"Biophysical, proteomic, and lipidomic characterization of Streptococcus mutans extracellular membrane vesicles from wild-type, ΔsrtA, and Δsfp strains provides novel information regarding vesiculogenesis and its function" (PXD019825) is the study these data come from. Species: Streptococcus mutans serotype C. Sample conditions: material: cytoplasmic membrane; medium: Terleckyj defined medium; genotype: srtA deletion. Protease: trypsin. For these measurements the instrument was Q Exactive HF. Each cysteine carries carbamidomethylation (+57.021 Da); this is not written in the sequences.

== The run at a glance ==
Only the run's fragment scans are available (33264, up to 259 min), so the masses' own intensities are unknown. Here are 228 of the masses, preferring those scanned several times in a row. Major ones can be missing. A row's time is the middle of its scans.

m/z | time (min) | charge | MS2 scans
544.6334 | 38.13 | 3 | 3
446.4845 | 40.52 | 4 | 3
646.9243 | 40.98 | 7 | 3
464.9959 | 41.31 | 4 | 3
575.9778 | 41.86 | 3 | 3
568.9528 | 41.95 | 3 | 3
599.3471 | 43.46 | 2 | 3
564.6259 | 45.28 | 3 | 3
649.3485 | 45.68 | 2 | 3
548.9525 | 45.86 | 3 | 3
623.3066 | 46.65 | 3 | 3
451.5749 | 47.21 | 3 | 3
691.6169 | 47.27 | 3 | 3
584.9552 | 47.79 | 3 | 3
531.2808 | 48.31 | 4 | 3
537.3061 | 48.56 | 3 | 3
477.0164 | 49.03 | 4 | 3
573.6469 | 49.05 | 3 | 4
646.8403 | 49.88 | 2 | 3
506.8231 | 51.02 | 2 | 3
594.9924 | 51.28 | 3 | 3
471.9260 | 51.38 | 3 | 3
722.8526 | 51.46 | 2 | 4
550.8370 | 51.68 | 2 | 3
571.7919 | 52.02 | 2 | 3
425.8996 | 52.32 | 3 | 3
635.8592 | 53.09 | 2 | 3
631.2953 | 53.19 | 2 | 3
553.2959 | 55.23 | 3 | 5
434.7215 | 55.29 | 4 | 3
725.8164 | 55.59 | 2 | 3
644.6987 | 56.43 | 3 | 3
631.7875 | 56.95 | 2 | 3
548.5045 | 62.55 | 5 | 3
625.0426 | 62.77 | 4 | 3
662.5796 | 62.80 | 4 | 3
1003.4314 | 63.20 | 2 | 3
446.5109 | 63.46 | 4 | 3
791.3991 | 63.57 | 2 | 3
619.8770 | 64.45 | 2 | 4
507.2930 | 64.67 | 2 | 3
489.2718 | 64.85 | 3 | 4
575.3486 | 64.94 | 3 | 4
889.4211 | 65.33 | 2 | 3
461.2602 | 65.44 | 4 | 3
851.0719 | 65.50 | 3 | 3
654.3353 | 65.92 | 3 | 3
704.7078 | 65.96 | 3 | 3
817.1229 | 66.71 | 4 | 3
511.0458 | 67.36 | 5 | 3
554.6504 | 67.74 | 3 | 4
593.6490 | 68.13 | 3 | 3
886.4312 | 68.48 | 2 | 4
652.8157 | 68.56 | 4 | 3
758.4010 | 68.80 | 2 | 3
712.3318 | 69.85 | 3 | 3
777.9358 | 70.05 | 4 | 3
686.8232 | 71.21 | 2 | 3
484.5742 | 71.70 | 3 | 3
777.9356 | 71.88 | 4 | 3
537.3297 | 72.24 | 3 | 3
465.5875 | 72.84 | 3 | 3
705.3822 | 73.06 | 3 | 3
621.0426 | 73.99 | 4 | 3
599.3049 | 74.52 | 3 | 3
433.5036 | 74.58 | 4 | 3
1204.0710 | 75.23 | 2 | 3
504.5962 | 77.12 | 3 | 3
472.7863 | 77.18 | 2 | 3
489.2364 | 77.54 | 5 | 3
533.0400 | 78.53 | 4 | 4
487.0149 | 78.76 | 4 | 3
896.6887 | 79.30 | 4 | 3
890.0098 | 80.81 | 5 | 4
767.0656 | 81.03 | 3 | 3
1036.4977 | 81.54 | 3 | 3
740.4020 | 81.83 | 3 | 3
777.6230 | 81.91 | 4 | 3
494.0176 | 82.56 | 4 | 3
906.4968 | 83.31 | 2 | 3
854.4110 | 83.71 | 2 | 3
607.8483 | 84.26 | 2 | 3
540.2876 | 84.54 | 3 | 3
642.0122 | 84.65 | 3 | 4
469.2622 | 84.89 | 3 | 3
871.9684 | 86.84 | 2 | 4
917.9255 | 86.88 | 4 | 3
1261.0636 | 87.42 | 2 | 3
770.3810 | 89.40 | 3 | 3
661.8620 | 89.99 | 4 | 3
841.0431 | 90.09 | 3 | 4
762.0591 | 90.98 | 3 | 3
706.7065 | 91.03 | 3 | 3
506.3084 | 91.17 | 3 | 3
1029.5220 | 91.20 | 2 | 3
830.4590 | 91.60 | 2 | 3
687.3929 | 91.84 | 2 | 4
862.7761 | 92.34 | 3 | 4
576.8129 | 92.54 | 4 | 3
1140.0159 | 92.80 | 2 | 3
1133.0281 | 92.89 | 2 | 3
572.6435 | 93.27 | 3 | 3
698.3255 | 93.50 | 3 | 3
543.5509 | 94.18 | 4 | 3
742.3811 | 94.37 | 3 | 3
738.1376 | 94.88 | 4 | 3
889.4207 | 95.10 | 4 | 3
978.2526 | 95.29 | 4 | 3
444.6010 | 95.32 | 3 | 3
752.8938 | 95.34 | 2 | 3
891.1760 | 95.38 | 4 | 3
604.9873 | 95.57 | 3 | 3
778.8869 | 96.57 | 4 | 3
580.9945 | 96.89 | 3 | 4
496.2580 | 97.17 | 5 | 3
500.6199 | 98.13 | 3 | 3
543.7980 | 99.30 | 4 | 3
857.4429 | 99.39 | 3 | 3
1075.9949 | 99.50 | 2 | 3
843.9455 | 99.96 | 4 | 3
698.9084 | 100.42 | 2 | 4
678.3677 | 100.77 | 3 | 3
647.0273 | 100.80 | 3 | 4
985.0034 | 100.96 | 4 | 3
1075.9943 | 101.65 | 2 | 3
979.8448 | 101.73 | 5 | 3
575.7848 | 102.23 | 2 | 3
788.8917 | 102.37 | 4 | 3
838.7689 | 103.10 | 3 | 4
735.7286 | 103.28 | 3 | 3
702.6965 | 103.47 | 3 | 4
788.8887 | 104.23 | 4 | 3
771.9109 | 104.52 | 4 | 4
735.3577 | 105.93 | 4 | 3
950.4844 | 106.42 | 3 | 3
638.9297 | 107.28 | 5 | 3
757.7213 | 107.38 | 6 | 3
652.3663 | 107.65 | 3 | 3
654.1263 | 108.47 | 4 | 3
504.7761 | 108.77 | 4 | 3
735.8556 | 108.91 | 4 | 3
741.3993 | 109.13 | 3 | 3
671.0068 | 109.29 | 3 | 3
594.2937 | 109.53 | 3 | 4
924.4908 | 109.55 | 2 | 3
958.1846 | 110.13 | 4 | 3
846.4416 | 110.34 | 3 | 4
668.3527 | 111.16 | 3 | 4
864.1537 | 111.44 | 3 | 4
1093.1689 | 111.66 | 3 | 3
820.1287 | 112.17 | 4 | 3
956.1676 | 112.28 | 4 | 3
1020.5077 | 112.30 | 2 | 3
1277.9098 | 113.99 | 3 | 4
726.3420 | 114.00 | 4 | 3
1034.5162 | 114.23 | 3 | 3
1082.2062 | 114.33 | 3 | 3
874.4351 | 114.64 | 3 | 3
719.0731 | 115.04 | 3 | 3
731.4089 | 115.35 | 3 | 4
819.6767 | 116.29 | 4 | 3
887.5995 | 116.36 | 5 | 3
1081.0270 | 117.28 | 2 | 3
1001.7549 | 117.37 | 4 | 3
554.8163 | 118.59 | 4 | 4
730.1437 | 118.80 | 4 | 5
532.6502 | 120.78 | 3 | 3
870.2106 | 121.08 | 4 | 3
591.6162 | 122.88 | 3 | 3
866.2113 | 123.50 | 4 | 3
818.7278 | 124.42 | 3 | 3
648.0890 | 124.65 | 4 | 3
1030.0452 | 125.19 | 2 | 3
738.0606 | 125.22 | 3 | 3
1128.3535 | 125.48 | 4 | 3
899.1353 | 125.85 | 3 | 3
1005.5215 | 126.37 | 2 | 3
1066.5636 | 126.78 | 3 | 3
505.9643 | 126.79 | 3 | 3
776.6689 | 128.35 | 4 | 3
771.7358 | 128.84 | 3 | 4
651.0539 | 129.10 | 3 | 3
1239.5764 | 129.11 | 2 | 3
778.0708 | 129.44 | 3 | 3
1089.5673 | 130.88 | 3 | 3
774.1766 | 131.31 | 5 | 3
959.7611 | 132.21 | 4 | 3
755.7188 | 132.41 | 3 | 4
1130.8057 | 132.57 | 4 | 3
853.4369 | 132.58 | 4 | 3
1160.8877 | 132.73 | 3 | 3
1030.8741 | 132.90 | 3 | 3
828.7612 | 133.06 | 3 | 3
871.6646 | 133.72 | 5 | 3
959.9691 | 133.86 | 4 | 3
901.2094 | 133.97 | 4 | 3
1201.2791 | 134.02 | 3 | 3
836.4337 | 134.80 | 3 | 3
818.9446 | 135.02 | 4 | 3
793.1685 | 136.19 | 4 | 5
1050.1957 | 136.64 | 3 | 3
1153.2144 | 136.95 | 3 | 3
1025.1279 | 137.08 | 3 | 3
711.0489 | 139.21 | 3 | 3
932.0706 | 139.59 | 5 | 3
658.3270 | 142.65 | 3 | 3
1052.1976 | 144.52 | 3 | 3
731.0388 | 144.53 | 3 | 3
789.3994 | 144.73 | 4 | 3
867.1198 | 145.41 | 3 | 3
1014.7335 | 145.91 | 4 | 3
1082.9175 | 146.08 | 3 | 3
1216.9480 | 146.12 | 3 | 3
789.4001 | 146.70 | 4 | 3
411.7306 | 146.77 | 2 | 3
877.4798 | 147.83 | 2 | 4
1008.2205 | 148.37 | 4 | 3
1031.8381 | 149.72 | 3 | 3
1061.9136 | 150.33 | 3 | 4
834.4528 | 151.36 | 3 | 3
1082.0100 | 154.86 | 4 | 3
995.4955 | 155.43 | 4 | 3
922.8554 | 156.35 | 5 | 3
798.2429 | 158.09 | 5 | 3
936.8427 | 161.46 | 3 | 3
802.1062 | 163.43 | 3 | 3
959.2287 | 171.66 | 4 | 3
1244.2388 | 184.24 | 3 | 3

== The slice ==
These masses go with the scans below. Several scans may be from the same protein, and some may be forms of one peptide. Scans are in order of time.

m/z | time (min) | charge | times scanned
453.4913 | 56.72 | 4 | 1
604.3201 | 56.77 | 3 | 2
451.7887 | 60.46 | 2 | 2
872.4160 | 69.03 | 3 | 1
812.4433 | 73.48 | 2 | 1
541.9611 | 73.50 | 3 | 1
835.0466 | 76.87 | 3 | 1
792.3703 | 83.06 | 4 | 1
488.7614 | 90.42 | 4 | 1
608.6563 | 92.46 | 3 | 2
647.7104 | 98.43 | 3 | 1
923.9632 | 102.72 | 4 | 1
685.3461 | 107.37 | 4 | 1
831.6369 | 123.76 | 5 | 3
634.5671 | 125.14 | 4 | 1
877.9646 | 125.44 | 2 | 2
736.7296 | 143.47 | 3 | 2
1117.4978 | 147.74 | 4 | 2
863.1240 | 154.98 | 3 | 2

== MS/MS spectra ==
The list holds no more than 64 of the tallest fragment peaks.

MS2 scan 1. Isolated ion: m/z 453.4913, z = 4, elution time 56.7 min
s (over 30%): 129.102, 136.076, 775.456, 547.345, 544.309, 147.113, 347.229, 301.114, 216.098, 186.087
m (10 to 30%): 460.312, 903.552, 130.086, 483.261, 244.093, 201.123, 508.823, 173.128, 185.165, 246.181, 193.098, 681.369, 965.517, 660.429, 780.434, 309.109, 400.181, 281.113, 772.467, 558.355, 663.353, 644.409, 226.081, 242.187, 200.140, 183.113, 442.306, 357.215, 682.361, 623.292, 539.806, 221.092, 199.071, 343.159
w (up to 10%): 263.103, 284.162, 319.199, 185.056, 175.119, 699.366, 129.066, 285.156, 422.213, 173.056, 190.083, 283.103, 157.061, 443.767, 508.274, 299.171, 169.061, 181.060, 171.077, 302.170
Proposed peptide: DGQVIGYLGQVHPQTAK [99%]
Labelled peaks: 129.102: y1-H2O, 130.086: y1-NH3, 136.076: imm Y, 147.113: y1, 173.056: b2, 200.140: y2-H2O, 201.123: y2-NH3, 283.103: b3-H2O, 285.156: internal GQV, 299.171: internal LGQ, 301.114: b3, 302.170: y3-NH3, 319.199: y3, 400.181: b4, 422.213: internal GQVH, 483.261: y9^2, 539.806: y10^2, 544.309: y5, 663.353: y6-H2O, 681.369: y6, 780.434: y7, 965.517: y9
Probably mixed in: NEVLKDISLTVK, 3+, precursor 453.60. Ions: 244.093: b2, 246.181: y2, 343.159: b3, 347.229: y3, 460.312: y4, 547.345: y5, 660.429: y6, 699.366: b6, 775.456: y7, 903.552: y8

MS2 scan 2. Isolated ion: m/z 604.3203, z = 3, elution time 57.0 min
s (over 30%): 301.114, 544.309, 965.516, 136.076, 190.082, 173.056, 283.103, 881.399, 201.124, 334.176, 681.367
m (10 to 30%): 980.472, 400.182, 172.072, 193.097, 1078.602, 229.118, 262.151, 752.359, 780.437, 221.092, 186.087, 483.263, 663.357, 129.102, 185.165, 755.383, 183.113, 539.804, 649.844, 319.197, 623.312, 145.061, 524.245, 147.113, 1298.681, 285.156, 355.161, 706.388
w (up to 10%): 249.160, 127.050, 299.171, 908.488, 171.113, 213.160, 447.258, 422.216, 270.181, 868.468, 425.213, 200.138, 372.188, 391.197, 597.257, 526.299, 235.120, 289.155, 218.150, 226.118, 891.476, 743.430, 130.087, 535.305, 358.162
The same neutral mass as scan 1, in a different charge state and at about the same time. Shared peaks include scan 1's y1, y3, y5, y6, y7, y9, y9^2 and y10^2.
Proposed peptide: DGQVIGYLGQVHPQTAK [99%]
Labelled peaks: 129.102: y1-H2O, 130.087: y1-NH3, 136.076: imm Y, 145.061: a2, 147.113: y1, 171.113: internal IG, 173.056: b2, 185.165: internal VI-CO, 186.087: internal GQ, 193.097: internal GY-CO, 200.138: y2-H2O, 201.124: y2-NH3, 213.160: internal VI, 218.150: y2, 221.092: internal GY, 226.118: internal PQ, 235.120: internal HP, 270.181: internal VIG, 283.103: b3-H2O, 285.156: internal GQV, 299.171: internal LGQ, 301.114: b3, 319.197: y3, 334.176: internal IGY, 372.188: a4, 391.197: internal GYLG, 400.182: b4, 422.216: internal GQVH, 447.258: y4, 483.263: y9^2, 526.299: y5-H2O, 539.804: y10^2, 544.309: y5, 649.844: y12^2, 663.357: y6-H2O, 681.367: y6, 706.388: y13^2, 780.437: y7, 891.476: y8-NH3, 908.488: y8, 965.516: y9, 1078.602: y10, 1298.681: y12
Probably mixed in: EVVEEVFDSR, 2+, precursor 604.79. Ions: 229.118: b2, 262.151: y2, 524.245: y4, 623.312: y5, 752.359: y6, 881.399: y7, 980.472: y8

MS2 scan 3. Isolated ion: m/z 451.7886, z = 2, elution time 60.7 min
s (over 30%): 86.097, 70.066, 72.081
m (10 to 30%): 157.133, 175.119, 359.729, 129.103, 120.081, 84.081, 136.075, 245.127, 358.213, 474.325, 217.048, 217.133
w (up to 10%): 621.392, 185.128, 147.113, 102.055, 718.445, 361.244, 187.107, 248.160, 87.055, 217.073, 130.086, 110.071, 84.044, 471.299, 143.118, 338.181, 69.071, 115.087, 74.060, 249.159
Proposed peptide: IAPFILTK [99%]
Labelled peaks: 70.066: imm P, 74.060: imm T, 84.081: imm K-NH3, 86.097: imm L/I, 120.081: imm F, 129.103: y1-H2O, 130.086: y1-NH3, 147.113: y1, 157.133: a2, 185.128: b2, 217.133: internal PF-CO, 245.127: internal PF, 248.160: y2, 358.213: internal PFI, 359.729: y6^2, 361.244: y3, 474.325: y4, 621.392: y5, 718.445: y6

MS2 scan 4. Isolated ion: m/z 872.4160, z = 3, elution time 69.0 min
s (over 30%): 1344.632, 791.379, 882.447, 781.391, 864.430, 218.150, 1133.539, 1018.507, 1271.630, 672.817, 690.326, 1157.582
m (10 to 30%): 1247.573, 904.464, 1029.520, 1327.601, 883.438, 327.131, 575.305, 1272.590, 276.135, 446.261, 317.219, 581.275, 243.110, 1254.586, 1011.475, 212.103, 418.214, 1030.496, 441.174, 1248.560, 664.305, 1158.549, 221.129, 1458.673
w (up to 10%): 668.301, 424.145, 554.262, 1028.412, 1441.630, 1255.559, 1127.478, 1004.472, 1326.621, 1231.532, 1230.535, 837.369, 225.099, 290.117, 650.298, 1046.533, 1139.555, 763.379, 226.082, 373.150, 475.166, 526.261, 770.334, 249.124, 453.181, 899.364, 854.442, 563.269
Proposed peptide: KSMAYSLTFQNPNDNLTDEEVAK [99%]
Labelled peaks: 212.103: internal NP, 218.150: y2, 221.129: internal TF-CO, 243.110: internal QN, 249.124: internal TF, 276.135: internal FQ, 290.117: internal SMA, 317.219: y3, 327.131: internal PND, 418.214: b4, 441.174: internal NPND, 446.261: y4, 453.181: internal SMAY, 475.166: internal TDEE, 554.262: internal PNDNL, 563.269: b5-H2O, 575.305: y5, 581.275: b5, 650.298: b6-H2O, 664.305: y12-NH3^2, 668.301: b6, 672.817: y12^2, 690.326: y6, 763.379: b7-H2O, 781.391: b7, 791.379: y7, 854.442: a8, 864.430: b8-H2O, 882.447: b8, 904.464: y8, 1018.507: y9, 1029.520: b9, 1133.539: y10, 1139.555: b10-H2O, 1157.582: b10, 1230.535: y11-NH3, 1231.532: y11-NH3 isotope, 1247.573: y11, 1254.586: b11-NH3, 1326.621: y12-H2O, 1327.601: y12-NH3, 1344.632: y12, 1441.630: y13-NH3, 1458.673: y13

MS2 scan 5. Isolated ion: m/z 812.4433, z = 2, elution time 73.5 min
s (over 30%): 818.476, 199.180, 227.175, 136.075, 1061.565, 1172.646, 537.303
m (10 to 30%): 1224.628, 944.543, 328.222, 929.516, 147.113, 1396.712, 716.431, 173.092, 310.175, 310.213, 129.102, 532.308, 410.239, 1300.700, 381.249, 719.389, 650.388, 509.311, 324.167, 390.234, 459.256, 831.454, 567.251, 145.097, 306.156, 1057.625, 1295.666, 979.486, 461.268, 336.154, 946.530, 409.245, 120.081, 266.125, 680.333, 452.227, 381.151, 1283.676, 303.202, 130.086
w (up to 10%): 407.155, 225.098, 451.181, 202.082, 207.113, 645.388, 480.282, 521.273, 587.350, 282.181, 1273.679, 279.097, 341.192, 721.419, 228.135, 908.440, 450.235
Proposed peptide: VSHQDILDAIAASGVK [90%]
Labelled peaks: 129.102: y1-H2O, 130.086: y1-NH3, 147.113: y1, 303.202: y3, 306.156: b3-H2O, 324.167: b3, 381.151: internal HQD, 390.234: y4, 452.227: b4, 461.268: y5, 532.308: y6, 567.251: b5, 645.388: y7, 680.333: b6, 716.431: y8, 719.389: y14^2, 831.454: y9, 908.440: b8, 944.543: y10, 979.486: b9, 1057.625: y11, 1172.646: y12, 1283.676: y13-NH3, 1300.700: y13
Probably mixed in: LITAYDQPALGAVYK, 2+, precursor 811.94. Ions: 227.175: b2, 310.175: y2, 328.222: b3, 409.245: y3, 480.282: y4, 537.303: y5, 650.388: y6, 721.419: y7, 818.476: y8, 946.530: y9, 1061.565: y10, 1224.628: y11, 1295.666: y12, 1396.712: y13

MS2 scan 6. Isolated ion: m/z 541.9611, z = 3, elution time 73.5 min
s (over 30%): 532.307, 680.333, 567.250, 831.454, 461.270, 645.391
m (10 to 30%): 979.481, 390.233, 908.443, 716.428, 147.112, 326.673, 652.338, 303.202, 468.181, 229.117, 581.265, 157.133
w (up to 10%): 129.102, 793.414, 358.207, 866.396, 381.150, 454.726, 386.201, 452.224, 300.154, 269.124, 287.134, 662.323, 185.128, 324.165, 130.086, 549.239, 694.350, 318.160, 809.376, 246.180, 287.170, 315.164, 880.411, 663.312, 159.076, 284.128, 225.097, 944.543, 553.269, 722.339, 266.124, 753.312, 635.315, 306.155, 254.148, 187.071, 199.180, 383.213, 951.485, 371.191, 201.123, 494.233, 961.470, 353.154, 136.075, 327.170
The same neutral mass as scan 5, in a different charge state and at about the same time. Shared peaks include scan 5's y3, y4, y5, y6, y7, y8, y9 and y10.
Proposed peptide: VSHQDILDAIAASGVK [99%]
Labelled peaks: 129.102: y1-H2O, 130.086: y1-NH3, 147.112: y1, 157.133: internal AI-CO, 159.076: internal AS, 185.128: internal AI, 187.071: internal DA, 201.123: internal DI-CO, 225.097: internal SH, 229.117: internal DI, 246.180: y2, 266.124: internal HQ, 284.128: b5^2, 287.134: internal AASG, 300.154: internal LDA, 303.202: y3, 306.155: b3-H2O, 315.164: internal ASGV, 324.165: b3, 353.154: internal SHQ, 371.191: internal DAIA, 381.150: internal HQD, 390.233: y4, 452.224: b4, 454.726: b8^2, 461.270: y5, 468.181: internal SHQD, 494.233: internal HQDI, 532.307: y6, 549.239: b5-H2O, 567.250: b5, 645.391: y7, 652.338: b13-H2O^2, 662.323: b6-H2O, 663.312: b6-NH3, 680.333: b6, 716.428: y8, 793.414: b7, 831.454: y9, 908.443: b8, 944.543: y10, 951.485: a9, 961.470: b9-H2O, 979.481: b9

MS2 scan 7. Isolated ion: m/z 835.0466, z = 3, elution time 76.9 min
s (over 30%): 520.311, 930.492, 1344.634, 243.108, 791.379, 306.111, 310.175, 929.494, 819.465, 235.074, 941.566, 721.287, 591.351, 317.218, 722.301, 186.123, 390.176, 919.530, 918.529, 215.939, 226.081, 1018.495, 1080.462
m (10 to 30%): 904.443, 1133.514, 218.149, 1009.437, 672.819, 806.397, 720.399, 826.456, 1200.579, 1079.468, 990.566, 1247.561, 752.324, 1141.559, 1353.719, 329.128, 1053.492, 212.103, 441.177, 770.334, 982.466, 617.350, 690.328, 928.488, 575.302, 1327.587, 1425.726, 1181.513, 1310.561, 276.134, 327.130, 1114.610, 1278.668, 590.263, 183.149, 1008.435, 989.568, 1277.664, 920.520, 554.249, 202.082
Compared with scan 4, the neutral mass is about 112.11 Da lighter. Shared peaks include scan 4's y5, y6, y7, y9, y10, y11, y12 and y12^2. Moved by the same mass: scan 4's b4 to 306.111 (b3 here), b8 to 770.334 (b7 here).
Proposed peptide: SM(ox)AYSLTFQNPNDNLTDEEVAK [99%]
Labelled peaks: 218.149: y2, 235.074: b2, 306.111: b3, 317.218: y3, 327.130: internal PND, 390.176: internal FQN, 575.302: y5, 672.819: y12^2, 690.328: y6, 752.324: b7-H2O, 770.334: b7, 791.379: y7, 1018.495: y9, 1133.514: y10, 1247.561: y11, 1327.587: y12-NH3, 1344.634: y12

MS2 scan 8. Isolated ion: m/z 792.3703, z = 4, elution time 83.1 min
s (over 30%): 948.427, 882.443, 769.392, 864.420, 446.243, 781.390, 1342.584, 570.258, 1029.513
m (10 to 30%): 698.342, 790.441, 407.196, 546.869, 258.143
Relative to scan 4, this peptide measures about 551.23 Da heavier. Shared peaks include scan 4's b7, b8 and b9. Moved by the same mass, divided by the ion's charge: that scan's y2 to 769.392 (y6 here), y12^2 to 948.427 (y16^2 here).
Proposed peptide: KSMAYSLTFQNPNDNLTDEEVAKYMEK [90%]
Labelled peaks: 258.143: y2-H2O, 407.196: y3, 570.258: y4, 698.342: y5, 769.392: y6, 781.390: b7, 864.420: b8-H2O, 882.443: b8, 948.427: y16^2, 1029.513: b9

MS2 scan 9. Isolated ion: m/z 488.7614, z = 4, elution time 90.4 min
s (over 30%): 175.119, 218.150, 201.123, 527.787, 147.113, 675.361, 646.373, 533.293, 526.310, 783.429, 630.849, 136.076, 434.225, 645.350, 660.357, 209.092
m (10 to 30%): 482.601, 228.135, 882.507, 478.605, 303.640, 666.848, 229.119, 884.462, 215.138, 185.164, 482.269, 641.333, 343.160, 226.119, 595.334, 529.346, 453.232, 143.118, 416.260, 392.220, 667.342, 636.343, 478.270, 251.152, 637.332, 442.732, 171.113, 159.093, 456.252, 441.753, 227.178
Proposed peptide: VNKEDLEEIVHLVSEAK [99%]
Labelled peaks: 147.113: y1, 201.123: y2-NH3, 218.150: y2, 392.220: y7^2, 434.225: y4, 441.753: y8^2, 456.252: y12^3, 533.293: y5, 646.373: y6, 675.361: y12-NH3^2, 783.429: y7, 882.507: y8

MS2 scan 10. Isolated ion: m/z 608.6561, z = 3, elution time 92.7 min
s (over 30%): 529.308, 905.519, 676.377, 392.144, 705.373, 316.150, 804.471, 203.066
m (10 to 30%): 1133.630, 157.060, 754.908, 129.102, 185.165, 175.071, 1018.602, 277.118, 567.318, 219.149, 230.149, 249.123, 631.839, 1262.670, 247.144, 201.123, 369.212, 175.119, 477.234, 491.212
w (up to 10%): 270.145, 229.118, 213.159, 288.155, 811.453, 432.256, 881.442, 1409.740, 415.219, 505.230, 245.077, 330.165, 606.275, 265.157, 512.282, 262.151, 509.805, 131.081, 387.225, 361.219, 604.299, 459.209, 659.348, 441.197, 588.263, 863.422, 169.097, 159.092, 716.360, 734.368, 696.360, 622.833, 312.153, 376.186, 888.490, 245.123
Proposed peptide: SDLVFEDITKFPAVSR [99%]
Labelled peaks: 169.097: internal PA, 175.071: a2, 175.119: y1, 185.165: internal LV-CO, 201.123: internal DL-CO, 203.066: b2, 213.159: internal LV, 219.149: internal VF-CO, 229.118: internal DL, 230.149: internal TK, 245.077: internal ED, 245.123: y2-NH3, 247.144: internal VF, 249.123: internal FE-CO, 262.151: y2, 265.157: y5^2, 277.118: internal FE, 288.155: a3, 312.153: internal DIT-H2O, 316.150: b3, 330.165: internal DIT, 361.219: y3, 376.186: internal VFE, 387.225: a4, 392.144: internal FED, 415.219: b4, 432.256: y4, 459.209: internal EDIT, 491.212: internal VFED, 505.230: internal FEDI, 509.805: y9^2, 512.282: y5-NH3, 529.308: y5, 567.318: y10^2, 622.833: y11-H2O^2, 631.839: y11^2, 659.348: y6-NH3, 676.377: y6, 705.373: y12^2, 754.908: y13^2, 804.471: y7, 811.453: y14^2, 888.490: y8-NH3, 905.519: y8, 1018.602: y9, 1133.630: y10, 1262.670: y11, 1409.740: y12

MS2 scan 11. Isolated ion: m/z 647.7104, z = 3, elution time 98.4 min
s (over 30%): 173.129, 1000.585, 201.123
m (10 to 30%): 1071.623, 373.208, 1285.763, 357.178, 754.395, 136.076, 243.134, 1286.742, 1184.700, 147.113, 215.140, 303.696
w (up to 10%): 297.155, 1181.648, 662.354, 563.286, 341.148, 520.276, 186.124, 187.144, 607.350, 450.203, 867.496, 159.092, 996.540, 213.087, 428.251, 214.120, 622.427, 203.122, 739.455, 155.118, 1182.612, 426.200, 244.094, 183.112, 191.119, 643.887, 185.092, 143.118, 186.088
Proposed peptide: TVLENVTLAPIKVLGMDK [99%]
Labelled peaks: 147.113: y1, 173.129: a2, 183.112: b2-H2O, 186.124: internal NV-CO, 187.144: internal TL-CO, 201.123: b2, 214.120: internal NV, 215.140: internal TL, 243.134: internal LE, 244.094: internal EN, 357.178: internal LEN, 428.251: internal NVTL, 450.203: y4, 563.286: y5, 662.354: y6, 1000.585: y9, 1071.623: y10, 1184.700: y11, 1285.763: y12

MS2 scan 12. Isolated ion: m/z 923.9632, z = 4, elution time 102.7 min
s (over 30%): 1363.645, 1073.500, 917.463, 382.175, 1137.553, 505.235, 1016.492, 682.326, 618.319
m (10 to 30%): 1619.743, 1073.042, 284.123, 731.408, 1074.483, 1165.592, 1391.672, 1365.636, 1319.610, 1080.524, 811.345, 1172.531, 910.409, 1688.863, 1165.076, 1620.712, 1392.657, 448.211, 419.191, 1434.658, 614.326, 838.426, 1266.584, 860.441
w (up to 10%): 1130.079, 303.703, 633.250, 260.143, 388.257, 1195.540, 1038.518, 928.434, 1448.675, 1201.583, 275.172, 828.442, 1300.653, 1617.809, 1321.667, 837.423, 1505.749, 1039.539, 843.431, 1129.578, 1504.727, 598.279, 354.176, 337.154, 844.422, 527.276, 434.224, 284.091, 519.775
Proposed peptide: unassigned

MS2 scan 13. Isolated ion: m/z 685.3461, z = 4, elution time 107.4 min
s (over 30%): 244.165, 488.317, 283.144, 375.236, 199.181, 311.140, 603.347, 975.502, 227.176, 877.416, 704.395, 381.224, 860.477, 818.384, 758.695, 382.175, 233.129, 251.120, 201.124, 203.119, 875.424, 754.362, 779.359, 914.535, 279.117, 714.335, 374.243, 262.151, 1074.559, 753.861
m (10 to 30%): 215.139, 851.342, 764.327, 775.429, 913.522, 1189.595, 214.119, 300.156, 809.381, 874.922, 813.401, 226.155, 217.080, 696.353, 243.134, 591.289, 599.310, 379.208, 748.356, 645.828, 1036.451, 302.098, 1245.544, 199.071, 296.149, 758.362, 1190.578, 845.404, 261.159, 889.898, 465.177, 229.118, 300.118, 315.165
Proposed peptide: IIFMADGEILEDTTDVDGFFKHPK [90%]
Labelled peaks: 199.181: a2, 226.155: y2-H2O, 227.176: b2, 244.165: y2, 300.156: internal GEI, 302.098: internal DGE, 374.243: b3, 381.224: y3, 465.177: internal FMAD, 645.828: y11^2, 696.353: y12^2, 748.356: b7, 753.861: y13^2, 754.362: y13^2 isotope, 809.381: y14-H2O^2, 818.384: y14^2, 860.477: y7, 874.922: y15^2, 875.424: y15^2 isotope, 877.416: b8, 975.502: y8, 1074.559: y9, 1189.595: y10

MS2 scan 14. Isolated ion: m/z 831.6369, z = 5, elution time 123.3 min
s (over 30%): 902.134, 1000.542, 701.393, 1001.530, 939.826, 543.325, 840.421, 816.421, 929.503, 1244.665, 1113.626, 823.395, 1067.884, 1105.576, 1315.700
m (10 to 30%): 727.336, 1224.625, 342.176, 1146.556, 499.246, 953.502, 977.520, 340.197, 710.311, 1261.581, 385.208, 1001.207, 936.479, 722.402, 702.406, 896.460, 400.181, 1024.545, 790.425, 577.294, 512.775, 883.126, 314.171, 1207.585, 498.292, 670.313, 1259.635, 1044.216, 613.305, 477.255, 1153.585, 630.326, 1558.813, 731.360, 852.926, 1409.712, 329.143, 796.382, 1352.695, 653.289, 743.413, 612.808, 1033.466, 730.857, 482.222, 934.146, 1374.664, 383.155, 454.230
Proposed peptide: no confident match

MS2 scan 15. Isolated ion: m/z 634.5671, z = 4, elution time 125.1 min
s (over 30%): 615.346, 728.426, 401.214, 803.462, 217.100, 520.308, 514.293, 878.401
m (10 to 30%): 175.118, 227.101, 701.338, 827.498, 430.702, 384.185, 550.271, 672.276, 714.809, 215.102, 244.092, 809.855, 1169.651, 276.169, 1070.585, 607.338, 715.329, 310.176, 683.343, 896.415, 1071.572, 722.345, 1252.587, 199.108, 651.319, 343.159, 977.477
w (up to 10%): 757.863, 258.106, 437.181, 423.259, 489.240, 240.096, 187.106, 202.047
Proposed peptide: no reliable match

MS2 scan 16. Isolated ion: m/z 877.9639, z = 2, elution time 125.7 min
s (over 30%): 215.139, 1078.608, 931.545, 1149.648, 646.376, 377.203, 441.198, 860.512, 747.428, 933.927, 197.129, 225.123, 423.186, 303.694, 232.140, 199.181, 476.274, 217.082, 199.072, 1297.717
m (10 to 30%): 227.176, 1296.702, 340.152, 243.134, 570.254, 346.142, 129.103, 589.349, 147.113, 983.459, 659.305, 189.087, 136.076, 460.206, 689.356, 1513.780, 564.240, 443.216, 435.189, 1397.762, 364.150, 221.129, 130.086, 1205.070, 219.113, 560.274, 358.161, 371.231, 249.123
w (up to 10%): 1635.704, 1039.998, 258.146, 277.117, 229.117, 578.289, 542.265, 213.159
Proposed peptide: EIDTFAFALTGLVTEK [99%]
Labelled peaks: 129.103: y1-H2O, 130.086: y1-NH3, 147.113: y1, 189.087: internal DT-CO, 199.072: internal DT-H2O, 213.159: internal LV, 215.139: a2, 217.082: internal DT, 219.113: internal FA, 221.129: internal TF-CO, 225.123: b2-H2O, 229.117: internal ID, 243.134: b2, 249.123: internal TF, 258.146: y2-H2O, 340.152: b3-H2O, 346.142: internal DTF-H2O, 358.161: b3, 364.150: internal DTF, 371.231: internal TGLV, 377.203: y3, 435.189: internal DTFA, 441.198: b4-H2O, 476.274: y4, 589.349: y5, 646.376: y6, 659.305: b6-H2O, 747.428: y7, 860.512: y8, 931.545: y9, 1078.608: y10, 1149.648: y11, 1296.702: y12, 1397.762: y13

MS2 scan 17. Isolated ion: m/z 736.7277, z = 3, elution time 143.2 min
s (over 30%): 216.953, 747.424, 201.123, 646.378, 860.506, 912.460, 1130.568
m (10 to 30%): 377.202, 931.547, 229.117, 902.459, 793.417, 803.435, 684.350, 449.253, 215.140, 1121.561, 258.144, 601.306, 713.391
Compared with scan 16, this peptide measures about 453.25 Da heavier. Recurring here: that scan's y3, y6, y7, y8 and y9.
Proposed peptide: DLPKEIDTFAFALTGLVTEK [90%]
Labelled peaks: 201.123: a2, 215.140: internal LT, 229.117: b2, 258.144: y2-H2O, 377.202: y3, 646.378: y6, 684.350: internal PKEIDT, 747.424: y7, 860.506: y8, 912.460: b8, 931.547: y9, 1130.568: b10

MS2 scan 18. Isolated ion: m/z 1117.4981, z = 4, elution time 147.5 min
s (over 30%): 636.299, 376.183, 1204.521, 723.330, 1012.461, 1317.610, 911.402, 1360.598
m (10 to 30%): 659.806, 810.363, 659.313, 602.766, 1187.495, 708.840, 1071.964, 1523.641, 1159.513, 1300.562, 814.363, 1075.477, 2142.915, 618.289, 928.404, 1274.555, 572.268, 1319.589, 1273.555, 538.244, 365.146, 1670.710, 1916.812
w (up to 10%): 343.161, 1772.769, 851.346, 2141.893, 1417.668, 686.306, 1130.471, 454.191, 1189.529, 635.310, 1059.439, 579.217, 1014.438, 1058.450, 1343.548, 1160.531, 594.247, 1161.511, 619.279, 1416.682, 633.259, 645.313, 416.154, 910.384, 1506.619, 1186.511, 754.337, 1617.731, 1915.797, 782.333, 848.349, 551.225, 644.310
Proposed peptide: unidentified

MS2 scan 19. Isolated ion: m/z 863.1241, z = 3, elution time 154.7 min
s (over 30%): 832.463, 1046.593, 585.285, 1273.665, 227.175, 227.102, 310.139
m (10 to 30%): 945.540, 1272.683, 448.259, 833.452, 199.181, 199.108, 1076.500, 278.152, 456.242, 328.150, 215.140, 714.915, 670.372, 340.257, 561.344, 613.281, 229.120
Proposed peptide: LLLFDEPTSALDPETIGDVLAVMK [90%]
Labelled peaks: 199.108: internal PT, 199.181: a2, 215.140: internal TI, 227.102: internal EP, 227.175: b2, 278.152: y2, 310.139: internal EPT-H2O, 328.150: internal EPT, 340.257: b3, 448.259: y4, 561.344: y5, 585.285: internal PTSALD, 613.281: internal PETIGD, 832.463: y8, 945.540: y9, 1046.593: y10, 1272.683: y12

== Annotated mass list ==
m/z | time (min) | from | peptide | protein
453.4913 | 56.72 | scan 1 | DGQVIGYLGQVHPQTAK | pheT
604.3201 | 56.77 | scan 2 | DGQVIGYLGQVHPQTAK | pheT
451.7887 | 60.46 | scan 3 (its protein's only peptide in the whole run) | IAPFILTK | AzlD domain-containing protein (A0AAX1K0L1) (rests on one peptide)
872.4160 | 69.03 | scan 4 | KSMAYSLTFQNPNDNLTDEEVAK | pheT
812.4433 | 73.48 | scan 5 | VSHQDILDAIAASGVK | pheT
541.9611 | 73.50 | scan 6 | VSHQDILDAIAASGVK | pheT
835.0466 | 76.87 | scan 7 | SM(ox)AYSLTFQNPNDNLTDEEVAK | pheT
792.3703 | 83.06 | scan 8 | KSMAYSLTFQNPNDNLTDEEVAKYMEK | pheT
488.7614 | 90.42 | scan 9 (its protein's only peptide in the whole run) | VNKEDLEEIVHLVSEAK | Oxidoreductase (Q8DUZ7) (rests on one peptide)
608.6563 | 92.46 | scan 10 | SDLVFEDITKFPAVSR | pheT
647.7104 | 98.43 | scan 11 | TVLENVTLAPIKVLGMDK | glnQ
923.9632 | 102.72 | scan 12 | not assigned | -
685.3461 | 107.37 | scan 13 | IIFMADGEILEDTTDVDGFFKHPK | glnQ
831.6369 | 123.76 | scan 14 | not assigned | -
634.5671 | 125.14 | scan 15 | not assigned | -
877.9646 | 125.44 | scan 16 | EIDTFAFALTGLVTEK | pheT
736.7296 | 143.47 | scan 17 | DLPKEIDTFAFALTGLVTEK | pheT
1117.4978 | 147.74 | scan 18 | not assigned | -
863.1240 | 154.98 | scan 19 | LLLFDEPTSALDPETIGDVLAVMK | glnQ

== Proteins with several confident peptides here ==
- Scans 1, 2, 4, 5, 6, 7, 8, 10, 16 and 17: 8 peptides of Phenylalanine--tRNA ligase beta subunit (pheT, Q8CWX2). These scans cover residues 591-610, 661-677, 700-715, 725-740 and 761-787 of its 801 residues.
- Scans 11, 13 and 19: 3 peptides of Amino acid ABC transporter, ATP-binding protein (glnQ, Q8DT63). These scans cover residues 96-113, 160-183 and 209-232 of its 260 residues.